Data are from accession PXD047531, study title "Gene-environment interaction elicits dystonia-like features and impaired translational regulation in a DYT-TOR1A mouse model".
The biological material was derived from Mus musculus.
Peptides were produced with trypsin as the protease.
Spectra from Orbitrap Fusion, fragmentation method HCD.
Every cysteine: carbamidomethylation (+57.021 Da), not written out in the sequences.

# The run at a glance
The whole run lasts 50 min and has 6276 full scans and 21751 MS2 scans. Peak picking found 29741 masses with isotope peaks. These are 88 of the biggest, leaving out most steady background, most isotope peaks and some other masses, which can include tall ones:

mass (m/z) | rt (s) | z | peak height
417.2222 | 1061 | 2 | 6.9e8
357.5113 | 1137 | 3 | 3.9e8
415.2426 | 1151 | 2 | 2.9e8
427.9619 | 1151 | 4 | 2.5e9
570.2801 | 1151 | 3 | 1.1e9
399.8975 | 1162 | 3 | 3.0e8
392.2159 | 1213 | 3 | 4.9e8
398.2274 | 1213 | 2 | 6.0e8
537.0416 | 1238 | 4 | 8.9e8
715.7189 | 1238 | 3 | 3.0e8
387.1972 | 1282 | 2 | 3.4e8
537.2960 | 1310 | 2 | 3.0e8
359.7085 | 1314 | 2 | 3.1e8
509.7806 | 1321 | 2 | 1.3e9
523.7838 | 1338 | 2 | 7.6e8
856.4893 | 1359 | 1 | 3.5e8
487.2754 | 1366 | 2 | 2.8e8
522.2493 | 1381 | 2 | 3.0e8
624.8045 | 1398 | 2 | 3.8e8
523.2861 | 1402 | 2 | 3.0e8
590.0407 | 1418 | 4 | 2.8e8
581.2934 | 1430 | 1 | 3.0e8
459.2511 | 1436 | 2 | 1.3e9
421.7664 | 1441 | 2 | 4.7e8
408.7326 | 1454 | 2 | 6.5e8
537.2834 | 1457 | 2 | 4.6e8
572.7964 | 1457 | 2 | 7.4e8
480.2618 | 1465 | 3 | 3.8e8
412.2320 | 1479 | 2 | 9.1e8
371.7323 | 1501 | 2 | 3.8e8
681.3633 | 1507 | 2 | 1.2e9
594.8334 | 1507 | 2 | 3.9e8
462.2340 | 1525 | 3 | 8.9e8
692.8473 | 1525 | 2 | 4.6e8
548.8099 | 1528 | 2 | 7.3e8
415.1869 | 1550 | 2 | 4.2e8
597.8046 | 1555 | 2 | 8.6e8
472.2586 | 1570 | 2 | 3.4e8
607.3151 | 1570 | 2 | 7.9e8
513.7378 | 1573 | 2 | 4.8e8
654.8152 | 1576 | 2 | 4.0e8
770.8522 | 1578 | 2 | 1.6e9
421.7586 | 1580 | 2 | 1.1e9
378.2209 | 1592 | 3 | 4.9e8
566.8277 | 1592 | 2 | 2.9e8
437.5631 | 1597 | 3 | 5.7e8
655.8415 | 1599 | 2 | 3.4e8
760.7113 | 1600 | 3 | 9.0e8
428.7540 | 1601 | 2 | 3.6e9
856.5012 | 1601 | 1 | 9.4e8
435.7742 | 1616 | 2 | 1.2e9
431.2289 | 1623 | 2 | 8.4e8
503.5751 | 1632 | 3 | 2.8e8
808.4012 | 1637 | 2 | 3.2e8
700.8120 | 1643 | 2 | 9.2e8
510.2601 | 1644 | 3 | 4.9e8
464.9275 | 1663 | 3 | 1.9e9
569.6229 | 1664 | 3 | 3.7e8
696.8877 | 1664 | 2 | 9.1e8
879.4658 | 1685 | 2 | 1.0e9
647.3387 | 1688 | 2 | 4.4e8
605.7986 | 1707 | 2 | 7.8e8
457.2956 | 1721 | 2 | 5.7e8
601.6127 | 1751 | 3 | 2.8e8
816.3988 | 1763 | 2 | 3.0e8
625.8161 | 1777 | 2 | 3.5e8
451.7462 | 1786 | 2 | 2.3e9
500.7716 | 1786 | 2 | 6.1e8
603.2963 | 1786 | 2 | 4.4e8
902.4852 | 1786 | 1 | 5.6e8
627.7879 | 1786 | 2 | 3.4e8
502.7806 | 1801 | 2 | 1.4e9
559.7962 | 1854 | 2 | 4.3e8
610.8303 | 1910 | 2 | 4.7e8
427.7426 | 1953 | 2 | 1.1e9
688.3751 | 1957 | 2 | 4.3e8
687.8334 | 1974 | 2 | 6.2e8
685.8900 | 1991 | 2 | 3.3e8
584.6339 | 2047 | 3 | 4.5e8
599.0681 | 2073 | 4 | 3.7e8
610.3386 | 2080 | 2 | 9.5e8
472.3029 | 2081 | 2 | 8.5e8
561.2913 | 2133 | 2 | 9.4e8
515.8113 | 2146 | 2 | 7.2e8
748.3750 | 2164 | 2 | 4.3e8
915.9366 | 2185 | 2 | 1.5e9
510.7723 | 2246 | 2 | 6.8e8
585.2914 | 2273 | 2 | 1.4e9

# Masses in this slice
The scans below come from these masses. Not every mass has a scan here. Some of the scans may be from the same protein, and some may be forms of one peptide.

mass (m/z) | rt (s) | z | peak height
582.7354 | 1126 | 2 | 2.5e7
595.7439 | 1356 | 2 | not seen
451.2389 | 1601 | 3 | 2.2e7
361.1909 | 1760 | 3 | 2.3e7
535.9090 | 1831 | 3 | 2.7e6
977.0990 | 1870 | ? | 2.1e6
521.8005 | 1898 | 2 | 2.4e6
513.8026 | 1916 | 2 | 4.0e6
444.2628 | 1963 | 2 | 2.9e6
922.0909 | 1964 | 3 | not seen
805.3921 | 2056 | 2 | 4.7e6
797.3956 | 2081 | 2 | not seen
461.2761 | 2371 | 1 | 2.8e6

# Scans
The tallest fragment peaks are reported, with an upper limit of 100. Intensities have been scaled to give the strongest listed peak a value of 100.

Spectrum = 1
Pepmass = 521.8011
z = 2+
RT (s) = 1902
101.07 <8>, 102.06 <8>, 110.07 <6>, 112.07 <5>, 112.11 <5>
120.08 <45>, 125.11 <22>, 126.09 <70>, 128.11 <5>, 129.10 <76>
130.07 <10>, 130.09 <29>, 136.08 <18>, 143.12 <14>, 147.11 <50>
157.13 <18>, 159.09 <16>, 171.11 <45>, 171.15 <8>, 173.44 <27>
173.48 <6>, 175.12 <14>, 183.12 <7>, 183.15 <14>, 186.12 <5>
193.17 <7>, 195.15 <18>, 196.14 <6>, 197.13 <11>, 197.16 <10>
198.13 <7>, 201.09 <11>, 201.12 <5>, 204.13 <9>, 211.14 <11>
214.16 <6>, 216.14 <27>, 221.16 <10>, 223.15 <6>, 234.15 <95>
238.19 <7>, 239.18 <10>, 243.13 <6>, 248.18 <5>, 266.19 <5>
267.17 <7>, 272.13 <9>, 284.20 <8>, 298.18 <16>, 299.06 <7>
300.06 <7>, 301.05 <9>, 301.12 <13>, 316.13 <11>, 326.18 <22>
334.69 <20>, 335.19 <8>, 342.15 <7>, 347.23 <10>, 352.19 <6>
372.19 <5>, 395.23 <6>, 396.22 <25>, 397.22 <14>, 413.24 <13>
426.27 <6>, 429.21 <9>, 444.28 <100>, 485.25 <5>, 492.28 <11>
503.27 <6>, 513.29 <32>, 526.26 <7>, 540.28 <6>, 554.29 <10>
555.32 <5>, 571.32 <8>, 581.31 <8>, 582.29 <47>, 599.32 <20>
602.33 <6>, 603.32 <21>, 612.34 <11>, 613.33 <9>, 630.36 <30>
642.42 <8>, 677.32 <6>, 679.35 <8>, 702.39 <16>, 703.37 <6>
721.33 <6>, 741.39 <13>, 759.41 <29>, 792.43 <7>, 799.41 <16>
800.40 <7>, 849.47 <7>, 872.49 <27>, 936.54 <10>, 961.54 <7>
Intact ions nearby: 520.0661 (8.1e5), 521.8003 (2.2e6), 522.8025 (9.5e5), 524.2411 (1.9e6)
Potential peptides:
1. (+42.01)-KLEWPLSK, probability 99%
Assigned peaks: 147.11 y1 | 234.15 y2 | 347.23 y3 | 444.28 y4 | 630.36 y5 | 759.41 y6 | 872.49 y7 | 171.11 b1 | 284.20 b2 | 413.24 b3 | 599.32 b4 | 129.10 y1-H2O | 130.09 y1-NH3 | 216.14 y2-H2O | 426.27 y4-H2O | 613.33 y5-NH3 | 741.39 y6-H2O | 266.19 b2-H2O | 267.17 b2-NH3 | 395.23 b3-H2O | 396.22 b3-NH3 | 581.31 b4-H2O | 582.29 b4-NH3 | 679.35 b5-NH3 | 792.43 b6-NH3 | 143.12 a1 | 571.32 a4 | 513.29 precursor-NH3++ | 183.15 PL-CO internal | 201.12 LS internal | 211.14 PL internal | 243.13 LE internal | 298.18 PLS internal | 316.13 EW internal | 397.22 WPL internal | 102.06 imm(E) | 159.09 imm(W)

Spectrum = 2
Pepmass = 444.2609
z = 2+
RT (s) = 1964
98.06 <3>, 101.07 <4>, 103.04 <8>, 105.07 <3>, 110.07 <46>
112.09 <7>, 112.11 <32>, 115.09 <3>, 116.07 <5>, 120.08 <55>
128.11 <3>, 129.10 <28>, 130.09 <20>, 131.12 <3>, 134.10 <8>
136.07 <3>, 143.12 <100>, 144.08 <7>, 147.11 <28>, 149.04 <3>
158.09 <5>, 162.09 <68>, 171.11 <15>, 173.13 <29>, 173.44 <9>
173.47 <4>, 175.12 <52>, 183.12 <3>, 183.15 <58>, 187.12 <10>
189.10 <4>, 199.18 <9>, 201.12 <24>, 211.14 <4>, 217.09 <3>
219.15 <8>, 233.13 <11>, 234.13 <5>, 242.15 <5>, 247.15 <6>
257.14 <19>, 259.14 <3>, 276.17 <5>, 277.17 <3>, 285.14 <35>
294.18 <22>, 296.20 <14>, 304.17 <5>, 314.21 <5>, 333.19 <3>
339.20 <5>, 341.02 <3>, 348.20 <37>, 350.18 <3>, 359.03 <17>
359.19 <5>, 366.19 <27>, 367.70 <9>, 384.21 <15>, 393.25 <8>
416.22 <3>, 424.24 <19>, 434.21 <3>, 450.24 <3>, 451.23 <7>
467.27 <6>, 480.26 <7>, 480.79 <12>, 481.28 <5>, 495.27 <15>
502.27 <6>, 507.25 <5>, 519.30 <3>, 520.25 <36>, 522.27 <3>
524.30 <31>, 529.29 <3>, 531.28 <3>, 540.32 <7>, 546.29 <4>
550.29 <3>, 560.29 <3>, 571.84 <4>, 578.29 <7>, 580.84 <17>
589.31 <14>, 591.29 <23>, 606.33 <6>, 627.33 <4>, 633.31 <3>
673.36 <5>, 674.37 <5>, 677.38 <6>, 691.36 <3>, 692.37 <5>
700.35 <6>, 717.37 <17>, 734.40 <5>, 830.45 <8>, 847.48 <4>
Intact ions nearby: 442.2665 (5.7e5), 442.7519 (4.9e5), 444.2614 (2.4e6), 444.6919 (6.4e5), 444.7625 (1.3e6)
Potential peptides:
1. (+26.02)-ALHFVFK, probability 85%
2. none of these, probability 15%
Assigned peaks: 147.11 y1 | 294.18 y2 | 393.25 y3 | 540.32 y4 | 677.38 y5 | 339.20 y5++ | 98.06 b1 | 211.14 b2 | 348.20 b3 | 495.27 b4 | 129.10 y1-H2O | 130.09 y1-NH3 | 276.17 y2-H2O | 183.15 a2 | 384.21 HFV internal | 531.28 HFVF internal | 110.07 imm(H) | 120.08 imm(F)

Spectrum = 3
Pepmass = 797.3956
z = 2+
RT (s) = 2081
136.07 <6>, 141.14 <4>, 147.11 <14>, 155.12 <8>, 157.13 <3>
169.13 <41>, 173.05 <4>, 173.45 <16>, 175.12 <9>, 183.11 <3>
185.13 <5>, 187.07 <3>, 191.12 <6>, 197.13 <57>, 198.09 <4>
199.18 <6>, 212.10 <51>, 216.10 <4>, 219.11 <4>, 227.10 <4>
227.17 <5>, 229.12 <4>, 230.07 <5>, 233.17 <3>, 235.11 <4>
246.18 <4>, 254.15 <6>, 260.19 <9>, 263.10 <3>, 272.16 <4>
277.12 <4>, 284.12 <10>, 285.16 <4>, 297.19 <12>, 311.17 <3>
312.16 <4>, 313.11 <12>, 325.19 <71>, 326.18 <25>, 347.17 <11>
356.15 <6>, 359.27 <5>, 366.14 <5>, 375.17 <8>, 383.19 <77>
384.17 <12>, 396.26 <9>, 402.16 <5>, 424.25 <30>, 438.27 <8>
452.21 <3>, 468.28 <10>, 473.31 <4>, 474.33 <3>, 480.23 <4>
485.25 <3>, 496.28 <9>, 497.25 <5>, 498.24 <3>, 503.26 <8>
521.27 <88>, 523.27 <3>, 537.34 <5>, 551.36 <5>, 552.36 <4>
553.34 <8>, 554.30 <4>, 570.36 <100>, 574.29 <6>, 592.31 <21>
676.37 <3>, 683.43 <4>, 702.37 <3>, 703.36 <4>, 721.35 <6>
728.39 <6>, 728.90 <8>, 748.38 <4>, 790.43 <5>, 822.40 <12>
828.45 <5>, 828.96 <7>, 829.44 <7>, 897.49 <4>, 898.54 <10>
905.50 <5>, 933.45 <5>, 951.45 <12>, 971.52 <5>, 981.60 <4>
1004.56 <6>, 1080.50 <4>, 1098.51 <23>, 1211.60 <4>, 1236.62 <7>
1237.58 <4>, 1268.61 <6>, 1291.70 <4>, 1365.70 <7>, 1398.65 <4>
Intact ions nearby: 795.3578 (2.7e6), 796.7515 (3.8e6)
Potential peptides:
1. (+26.02)-VAEGIFETEAPGGYK, probability 90%
Assigned peaks: 147.11 y1 | 521.27 y5 | 592.31 y6 | 721.35 y7 | 822.40 y8 | 1098.51 y10 | 1211.60 y11 | 1268.61 y12 | 197.13 b2 | 383.19 b4 | 496.28 b5 | 1080.50 y10-H2O | 169.13 a2 | 468.28 a5 | 212.10 PGG internal | 375.17 PGGY internal | 136.07 imm(Y)

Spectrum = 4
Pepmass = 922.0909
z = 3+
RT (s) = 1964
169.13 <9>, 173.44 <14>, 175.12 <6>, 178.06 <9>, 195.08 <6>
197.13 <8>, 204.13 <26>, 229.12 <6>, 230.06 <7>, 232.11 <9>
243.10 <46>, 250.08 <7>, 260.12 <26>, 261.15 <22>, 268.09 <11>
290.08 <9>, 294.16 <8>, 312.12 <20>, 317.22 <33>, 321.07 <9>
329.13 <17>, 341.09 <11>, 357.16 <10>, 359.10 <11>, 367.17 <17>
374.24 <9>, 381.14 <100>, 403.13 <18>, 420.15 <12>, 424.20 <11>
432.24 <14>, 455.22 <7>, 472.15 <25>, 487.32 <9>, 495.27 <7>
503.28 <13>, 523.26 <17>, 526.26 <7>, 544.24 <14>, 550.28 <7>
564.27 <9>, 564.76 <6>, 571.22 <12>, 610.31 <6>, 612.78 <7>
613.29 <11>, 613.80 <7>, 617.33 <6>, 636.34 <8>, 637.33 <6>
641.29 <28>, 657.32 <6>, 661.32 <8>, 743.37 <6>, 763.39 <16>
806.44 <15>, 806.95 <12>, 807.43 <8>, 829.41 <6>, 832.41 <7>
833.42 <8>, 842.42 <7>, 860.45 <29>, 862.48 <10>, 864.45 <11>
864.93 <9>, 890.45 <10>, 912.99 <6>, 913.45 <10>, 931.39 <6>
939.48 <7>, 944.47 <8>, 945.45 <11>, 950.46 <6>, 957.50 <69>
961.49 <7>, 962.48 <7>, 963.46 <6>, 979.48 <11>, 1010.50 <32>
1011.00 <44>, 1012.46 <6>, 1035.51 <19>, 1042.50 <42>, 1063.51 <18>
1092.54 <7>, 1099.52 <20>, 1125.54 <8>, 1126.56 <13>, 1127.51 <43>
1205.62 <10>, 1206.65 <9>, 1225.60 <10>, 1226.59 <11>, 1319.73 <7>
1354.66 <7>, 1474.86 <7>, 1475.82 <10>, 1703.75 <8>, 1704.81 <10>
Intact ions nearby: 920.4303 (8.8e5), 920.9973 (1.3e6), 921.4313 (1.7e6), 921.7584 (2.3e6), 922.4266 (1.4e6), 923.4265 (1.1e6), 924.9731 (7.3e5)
Potential peptides: none found

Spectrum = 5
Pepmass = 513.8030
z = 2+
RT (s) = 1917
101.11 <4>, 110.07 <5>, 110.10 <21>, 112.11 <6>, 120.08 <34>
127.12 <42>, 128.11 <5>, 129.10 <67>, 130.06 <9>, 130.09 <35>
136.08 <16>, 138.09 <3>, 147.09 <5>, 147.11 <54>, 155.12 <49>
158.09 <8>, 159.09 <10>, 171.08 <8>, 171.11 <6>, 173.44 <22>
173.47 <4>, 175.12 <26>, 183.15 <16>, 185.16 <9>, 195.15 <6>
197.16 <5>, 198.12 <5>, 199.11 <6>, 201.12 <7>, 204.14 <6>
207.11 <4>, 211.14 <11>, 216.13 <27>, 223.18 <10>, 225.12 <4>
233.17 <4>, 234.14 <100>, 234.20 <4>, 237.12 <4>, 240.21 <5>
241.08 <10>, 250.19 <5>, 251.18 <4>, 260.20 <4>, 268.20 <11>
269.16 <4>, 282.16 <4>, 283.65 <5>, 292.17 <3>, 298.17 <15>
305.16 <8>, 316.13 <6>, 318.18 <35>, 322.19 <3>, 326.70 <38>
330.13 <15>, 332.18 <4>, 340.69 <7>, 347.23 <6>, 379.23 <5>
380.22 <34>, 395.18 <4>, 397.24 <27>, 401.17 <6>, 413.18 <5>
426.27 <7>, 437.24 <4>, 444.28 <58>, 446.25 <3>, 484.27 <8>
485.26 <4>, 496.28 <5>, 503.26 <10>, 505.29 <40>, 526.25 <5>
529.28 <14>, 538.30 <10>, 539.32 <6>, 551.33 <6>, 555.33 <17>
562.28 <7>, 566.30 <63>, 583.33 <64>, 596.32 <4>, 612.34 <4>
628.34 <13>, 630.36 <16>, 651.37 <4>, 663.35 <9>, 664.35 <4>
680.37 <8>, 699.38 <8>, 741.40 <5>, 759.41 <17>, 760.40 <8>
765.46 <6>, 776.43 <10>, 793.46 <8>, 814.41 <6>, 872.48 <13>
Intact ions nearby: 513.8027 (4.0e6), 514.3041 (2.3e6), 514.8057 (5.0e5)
Relative to scan 1, the neutral mass is about 16.00 Da lighter. Recurring here: scan 1's y1, y2, y3, y4, y5, y6 and y7. Moved by the same mass: scan 1's b1 to 155.12, b2 to 268.20, b3 to 397.24, b4 to 583.33.
Potential peptides:
1. (+26.02)-KLEWPLSK, probability 90%
Assigned peaks: 147.11 y1 | 234.14 y2 | 347.23 y3 | 444.28 y4 | 630.36 y5 | 759.41 y6 | 872.48 y7 | 155.12 b1 | 268.20 b2 | 397.24 b3 | 583.33 b4 | 292.17 b4++ | 680.37 b5 | 340.69 b5++ | 793.46 b6 | 129.10 y1-H2O | 130.09 y1-NH3 | 216.13 y2-H2O | 426.27 y4-H2O | 741.40 y6-H2O | 250.19 b2-H2O | 251.18 b2-NH3 | 379.23 b3-H2O | 380.22 b3-NH3 | 566.30 b4-NH3 | 283.65 b4-NH3++ | 663.35 b5-NH3 | 332.18 b5-NH3++ | 776.43 b6-NH3 | 127.12 a1 | 240.21 a2 | 555.33 a4 | 765.46 a6 | 505.29 precursor-NH3++ | 183.15 PL-CO internal | 201.12 LS internal | 211.14 PL internal | 298.17 PLS internal | 316.13 EW internal | 101.11 imm(K) | 159.09 imm(W)

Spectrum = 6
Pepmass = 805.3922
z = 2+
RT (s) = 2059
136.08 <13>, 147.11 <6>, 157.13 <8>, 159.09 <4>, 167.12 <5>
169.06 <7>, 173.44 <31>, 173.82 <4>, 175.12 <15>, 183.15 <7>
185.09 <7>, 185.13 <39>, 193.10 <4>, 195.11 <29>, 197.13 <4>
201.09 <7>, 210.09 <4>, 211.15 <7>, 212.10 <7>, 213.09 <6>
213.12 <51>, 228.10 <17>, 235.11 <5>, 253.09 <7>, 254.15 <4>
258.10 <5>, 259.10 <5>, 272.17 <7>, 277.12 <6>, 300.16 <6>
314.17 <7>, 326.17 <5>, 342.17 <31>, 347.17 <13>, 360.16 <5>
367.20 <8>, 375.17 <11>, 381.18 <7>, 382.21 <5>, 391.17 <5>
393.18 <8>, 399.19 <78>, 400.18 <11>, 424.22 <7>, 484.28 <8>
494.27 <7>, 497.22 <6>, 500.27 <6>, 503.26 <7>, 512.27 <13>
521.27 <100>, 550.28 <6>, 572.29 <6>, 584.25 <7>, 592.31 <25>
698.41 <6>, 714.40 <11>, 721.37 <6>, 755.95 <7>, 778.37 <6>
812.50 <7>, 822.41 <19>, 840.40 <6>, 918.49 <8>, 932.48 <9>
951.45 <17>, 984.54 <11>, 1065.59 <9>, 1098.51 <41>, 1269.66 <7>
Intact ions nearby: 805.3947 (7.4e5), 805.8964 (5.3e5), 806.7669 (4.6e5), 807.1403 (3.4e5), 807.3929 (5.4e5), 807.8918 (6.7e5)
Against scan 3, the neutral mass is about 15.99 Da heavier. Recurring here: scan 3's y1, y5, y6, y8 and y10. Shifted by that mass: that scan's b2 to 213.12, b4 to 399.19, b5 to 512.27.
Potential peptides:
1. (+42.01)-VAEGIFETEAPGGYK, probability 85%
2. none of these, probability 15%
Assigned peaks: 147.11 y1 | 424.22 y4 | 521.27 y5 | 592.31 y6 | 822.41 y8 | 951.45 y9 | 1098.51 y10 | 213.12 b2 | 342.17 b3 | 399.19 b4 | 512.27 b5 | 195.11 b2-H2O | 381.18 b4-H2O | 494.27 b5-H2O | 185.13 a2 | 314.17 a3 | 201.09 AE internal | 277.12 FE internal | 300.16 EGI internal | 375.17 PGGY internal | 136.08 imm(Y)

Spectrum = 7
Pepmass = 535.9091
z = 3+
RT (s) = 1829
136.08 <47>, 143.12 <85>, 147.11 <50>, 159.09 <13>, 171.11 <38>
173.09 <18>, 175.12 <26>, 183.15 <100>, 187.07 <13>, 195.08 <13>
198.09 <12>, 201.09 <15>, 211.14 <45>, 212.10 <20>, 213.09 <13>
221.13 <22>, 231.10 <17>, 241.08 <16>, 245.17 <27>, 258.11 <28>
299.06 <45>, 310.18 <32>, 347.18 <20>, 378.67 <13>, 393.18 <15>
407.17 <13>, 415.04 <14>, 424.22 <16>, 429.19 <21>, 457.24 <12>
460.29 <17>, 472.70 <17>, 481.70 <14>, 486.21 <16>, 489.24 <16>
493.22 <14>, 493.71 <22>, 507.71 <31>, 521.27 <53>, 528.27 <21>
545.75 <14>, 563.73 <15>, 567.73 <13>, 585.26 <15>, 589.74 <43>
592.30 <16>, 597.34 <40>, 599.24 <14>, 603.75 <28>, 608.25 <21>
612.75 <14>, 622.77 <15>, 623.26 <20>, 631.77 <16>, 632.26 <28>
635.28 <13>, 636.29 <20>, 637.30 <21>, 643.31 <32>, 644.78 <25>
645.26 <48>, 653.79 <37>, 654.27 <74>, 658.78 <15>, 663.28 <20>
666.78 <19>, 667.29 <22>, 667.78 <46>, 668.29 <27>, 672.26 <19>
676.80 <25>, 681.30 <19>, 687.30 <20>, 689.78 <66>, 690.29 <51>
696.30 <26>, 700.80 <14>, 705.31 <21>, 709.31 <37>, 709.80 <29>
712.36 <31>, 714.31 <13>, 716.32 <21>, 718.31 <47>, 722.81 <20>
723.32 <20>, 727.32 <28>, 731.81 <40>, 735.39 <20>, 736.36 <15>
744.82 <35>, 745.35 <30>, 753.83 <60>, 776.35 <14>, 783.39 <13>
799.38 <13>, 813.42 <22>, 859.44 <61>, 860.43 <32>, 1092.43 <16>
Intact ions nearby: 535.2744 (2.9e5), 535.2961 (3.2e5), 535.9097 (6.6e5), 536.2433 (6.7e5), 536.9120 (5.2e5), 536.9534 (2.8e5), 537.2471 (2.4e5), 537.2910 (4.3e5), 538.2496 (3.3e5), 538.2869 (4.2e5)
Compared with scan 6, this peptide measures about 4.06 Da lighter. Shared peaks include scan 6's y1, y4, y5 and y6.
Potential peptides:
1. VAEGIFETEAPGGYK and a calcium ion in place of two protons (+37.947 Da), position not fixed by the fragments, probability 90%
Assigned peaks: 147.11 y1 | 310.18 y2 | 424.22 y4 | 521.27 y5 | 592.30 y6 | 653.79 y12++ | 718.31 y13++ | 753.83 y14++ | 171.11 b2 | 644.78 y12-H2O++ | 645.26 y12-NH3++ | 709.31 y13-H2O++ | 709.80 y13-NH3++ | 744.82 y14-H2O++ | 143.12 a2 | 212.10 PGG internal | 258.11 AEG internal | 136.08 imm(Y)

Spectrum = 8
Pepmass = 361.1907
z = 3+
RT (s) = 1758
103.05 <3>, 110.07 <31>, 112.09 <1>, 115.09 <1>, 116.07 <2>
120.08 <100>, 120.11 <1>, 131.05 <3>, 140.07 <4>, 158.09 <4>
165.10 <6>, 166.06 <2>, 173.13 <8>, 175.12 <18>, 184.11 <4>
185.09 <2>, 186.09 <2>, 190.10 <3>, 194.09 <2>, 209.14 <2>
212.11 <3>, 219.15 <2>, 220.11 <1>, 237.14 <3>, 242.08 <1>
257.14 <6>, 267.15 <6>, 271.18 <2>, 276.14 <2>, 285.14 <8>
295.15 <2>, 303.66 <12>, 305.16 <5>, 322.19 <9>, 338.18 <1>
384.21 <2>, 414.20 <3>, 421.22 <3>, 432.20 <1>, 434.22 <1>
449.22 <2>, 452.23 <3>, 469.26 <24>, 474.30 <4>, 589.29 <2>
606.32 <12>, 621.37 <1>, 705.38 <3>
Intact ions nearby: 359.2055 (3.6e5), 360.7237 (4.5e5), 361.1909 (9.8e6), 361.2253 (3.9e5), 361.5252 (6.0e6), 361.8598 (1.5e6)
Potential peptides:
1. FQTVHFFR, probability 99%
Assigned peaks: 175.12 y1 | 322.19 y2 | 469.26 y3 | 606.32 y4 | 303.66 y4++ | 705.38 y5 | 276.14 b2 | 158.09 y1-NH3 | 305.16 y2-NH3 | 452.23 y3-NH3 | 589.29 y4-NH3 | 295.15 y4-NH3++ | 209.14 VH-CO internal | 237.14 VH internal | 257.14 HF-CO internal | 285.14 HF internal | 338.18 TVH internal | 384.21 VHF internal | 432.20 HFF internal | 110.07 imm(H) | 112.09 imm(R-NH3) | 120.08 imm(F)

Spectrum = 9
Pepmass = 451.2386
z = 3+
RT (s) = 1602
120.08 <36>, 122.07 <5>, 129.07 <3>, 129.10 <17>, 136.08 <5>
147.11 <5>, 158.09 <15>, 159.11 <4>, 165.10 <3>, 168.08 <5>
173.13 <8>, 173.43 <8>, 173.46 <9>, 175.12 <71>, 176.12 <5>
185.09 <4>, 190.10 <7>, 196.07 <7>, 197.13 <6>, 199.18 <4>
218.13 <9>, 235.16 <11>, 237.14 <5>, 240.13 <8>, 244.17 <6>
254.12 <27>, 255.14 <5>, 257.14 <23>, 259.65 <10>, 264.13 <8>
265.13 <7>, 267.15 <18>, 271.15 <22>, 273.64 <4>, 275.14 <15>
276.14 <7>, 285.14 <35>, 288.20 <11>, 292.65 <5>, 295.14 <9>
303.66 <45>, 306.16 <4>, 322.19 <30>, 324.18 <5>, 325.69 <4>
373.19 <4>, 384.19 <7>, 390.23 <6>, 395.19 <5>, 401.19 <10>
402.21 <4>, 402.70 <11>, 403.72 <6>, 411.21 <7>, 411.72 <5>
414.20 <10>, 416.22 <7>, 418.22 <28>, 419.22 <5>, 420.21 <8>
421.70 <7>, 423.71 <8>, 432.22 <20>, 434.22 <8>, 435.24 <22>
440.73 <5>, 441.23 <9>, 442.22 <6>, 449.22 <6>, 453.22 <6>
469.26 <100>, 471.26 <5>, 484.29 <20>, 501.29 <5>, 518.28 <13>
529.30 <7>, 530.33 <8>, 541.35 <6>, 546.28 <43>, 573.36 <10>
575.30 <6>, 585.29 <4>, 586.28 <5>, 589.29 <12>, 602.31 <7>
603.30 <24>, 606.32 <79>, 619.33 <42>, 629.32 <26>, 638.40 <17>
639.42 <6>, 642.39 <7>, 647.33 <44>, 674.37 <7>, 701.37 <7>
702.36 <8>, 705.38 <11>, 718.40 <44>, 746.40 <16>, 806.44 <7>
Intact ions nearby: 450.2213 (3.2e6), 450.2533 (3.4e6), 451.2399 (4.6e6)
Compared with scan 8, this peptide measures about 270.14 Da heavier. Recurring here: that scan's y1, y2, y3, y4, y4++ and y5. Moved by the same mass: scan 8's b2 to 546.28 (b4 here).
Potential peptides:
1. NRFQTVHFFR, probability 99%
Assigned peaks: 175.12 y1 | 322.19 y2 | 469.26 y3 | 606.32 y4 | 303.66 y4++ | 705.38 y5 | 806.44 y6 | 403.72 y6++ | 619.33 y9++ | 271.15 b2 | 418.22 b3 | 546.28 b4 | 273.64 b4++ | 647.33 b5 | 746.40 b6 | 589.29 b9++ | 158.09 y1-NH3 | 295.14 y4-NH3++ | 254.12 b2-NH3 | 401.19 b3-NH3 | 265.13 b4-NH3++ | 629.32 b5-H2O | 390.23 a3 | 518.28 a4 | 718.40 a6 | 237.14 VH internal | 257.14 HF-CO internal | 276.14 FQ internal | 285.14 HF internal | 120.08 imm(F)

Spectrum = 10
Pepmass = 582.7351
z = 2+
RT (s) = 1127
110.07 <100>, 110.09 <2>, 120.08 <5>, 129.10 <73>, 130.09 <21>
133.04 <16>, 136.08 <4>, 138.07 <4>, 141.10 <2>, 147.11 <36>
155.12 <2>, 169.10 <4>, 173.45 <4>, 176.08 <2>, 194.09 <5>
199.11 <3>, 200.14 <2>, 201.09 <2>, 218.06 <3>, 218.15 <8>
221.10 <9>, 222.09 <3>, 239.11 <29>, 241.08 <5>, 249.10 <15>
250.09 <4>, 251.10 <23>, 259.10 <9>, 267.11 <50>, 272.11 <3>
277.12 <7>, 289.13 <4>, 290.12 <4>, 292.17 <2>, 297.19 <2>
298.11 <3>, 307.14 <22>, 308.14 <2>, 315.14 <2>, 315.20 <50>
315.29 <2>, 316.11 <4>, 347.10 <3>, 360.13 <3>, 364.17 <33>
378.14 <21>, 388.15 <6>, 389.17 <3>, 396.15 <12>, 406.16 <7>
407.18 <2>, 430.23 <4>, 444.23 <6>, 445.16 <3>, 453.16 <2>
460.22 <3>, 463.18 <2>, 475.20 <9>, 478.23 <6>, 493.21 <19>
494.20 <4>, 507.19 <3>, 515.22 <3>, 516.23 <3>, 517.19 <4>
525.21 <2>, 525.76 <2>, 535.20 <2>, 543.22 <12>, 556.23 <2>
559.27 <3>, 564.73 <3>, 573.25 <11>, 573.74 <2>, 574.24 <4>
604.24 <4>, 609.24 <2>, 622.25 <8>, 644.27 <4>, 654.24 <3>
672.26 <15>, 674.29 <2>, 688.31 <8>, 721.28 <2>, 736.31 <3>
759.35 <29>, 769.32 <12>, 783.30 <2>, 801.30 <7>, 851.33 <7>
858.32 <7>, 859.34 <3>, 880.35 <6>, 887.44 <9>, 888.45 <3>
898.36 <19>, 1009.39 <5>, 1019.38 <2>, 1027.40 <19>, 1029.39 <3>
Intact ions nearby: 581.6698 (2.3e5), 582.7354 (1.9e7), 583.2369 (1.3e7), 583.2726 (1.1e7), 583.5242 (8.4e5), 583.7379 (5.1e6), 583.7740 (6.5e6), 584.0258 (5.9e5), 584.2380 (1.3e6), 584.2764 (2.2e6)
Potential peptides:
1. HEEFEEGCK, probability 99%
Assigned peaks: 147.11 y1 | 307.14 y2 | 364.17 y3 | 493.21 y4 | 622.25 y5 | 769.32 y6 | 898.36 y7 | 1027.40 y8 | 267.11 b2 | 396.15 b3 | 543.22 b4 | 672.26 b5 | 801.30 b6 | 858.32 b7 | 129.10 y1-H2O | 130.09 y1-NH3 | 289.13 y2-H2O | 290.12 y2-NH3 | 475.20 y4-H2O | 604.24 y5-H2O | 880.35 y7-H2O | 1009.39 y8-H2O | 249.10 b2-H2O | 378.14 b3-H2O | 525.21 b4-H2O | 654.24 b5-H2O | 783.30 b6-H2O | 239.11 a2 | 515.22 a4 | 218.06 GC internal | 277.12 EF internal | 298.11 EEG-H2O internal | 316.11 EEG internal | 347.10 EGC internal | 388.15 EEF-H2O internal | 406.16 EEF internal | 463.18 FEEG internal | 535.20 EEFE internal | 110.07 imm(H) | 120.08 imm(F) | 133.04 imm(C(cam))

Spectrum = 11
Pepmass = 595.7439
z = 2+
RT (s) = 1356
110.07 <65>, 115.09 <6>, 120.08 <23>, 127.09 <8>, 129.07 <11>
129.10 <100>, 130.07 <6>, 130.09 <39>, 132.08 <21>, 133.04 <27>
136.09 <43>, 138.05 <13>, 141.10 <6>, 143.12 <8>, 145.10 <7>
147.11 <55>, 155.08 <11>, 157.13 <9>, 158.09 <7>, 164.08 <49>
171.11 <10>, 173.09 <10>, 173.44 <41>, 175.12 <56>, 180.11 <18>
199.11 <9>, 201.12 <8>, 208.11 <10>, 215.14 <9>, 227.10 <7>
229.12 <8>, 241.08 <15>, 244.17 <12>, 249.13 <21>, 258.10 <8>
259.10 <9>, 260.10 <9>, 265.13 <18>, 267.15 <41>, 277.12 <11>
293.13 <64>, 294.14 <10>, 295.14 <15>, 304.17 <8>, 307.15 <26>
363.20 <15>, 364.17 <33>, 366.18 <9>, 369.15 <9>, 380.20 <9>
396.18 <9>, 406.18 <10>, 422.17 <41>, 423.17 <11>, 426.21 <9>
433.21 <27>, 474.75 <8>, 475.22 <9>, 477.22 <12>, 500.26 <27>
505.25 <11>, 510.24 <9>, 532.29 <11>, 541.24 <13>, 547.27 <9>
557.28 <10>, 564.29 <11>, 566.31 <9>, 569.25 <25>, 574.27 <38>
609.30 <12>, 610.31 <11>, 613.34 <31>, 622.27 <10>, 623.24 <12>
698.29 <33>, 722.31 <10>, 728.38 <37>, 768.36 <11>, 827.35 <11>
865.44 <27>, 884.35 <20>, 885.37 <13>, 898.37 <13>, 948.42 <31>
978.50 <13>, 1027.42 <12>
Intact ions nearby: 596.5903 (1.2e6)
Against scan 10, the neutral mass is about 26.02 Da heavier. Shared peaks include that scan's y1, y2, y3, y7 and y8. Moved by the same mass: scan 10's b2 to 293.13, b3 to 422.17, b4 to 569.25, b5 to 698.29, b7 to 884.35.
Potential peptides:
1. (+26.02)-HEEFEEGCK, probability 85%
2. none of these, probability 15%
Assigned peaks: 147.11 y1 | 307.15 y2 | 364.17 y3 | 898.37 y7 | 1027.42 y8 | 164.08 b1 | 293.13 b2 | 422.17 b3 | 569.25 b4 | 698.29 b5 | 884.35 b7 | 129.10 y1-H2O | 130.09 y1-NH3 | 136.09 a1 | 265.13 a2 | 110.07 imm(H) | 120.08 imm(F) | 133.04 imm(C(cam))

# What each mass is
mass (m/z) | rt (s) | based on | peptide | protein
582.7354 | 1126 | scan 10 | HEEFEEGCK | Glod4
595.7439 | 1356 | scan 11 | (+26.02)-HEEFEEGCK | Glod4
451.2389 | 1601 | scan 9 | NRFQTVHFFR | Glod4
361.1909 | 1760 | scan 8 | FQTVHFFR | Glod4
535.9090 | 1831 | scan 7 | VAEGIFETEAPGGYK + a calcium ion in place of two protons (+37.947 Da) (site open) | Glod4
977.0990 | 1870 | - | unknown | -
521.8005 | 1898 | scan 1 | (+42.01)-KLEWPLSK | Glod4
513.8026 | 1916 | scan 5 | (+26.02)-KLEWPLSK | Glod4
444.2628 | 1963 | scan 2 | (+26.02)-ALHFVFK | Glod4
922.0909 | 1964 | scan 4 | unknown | -
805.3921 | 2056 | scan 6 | (+42.01)-VAEGIFETEAPGGYK | Glod4
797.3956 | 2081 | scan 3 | (+26.02)-VAEGIFETEAPGGYK | Glod4
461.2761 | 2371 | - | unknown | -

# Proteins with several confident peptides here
- Scans 1, 2, 3, 5, 6, 7, 8, 9, 10 and 11: 6 peptides of Glyoxalase domain-containing protein 4 (Glod4, Q9CPV4). These scans cover residues 6-12, 15-24, 34-42 and 102-124 of its 298 residues.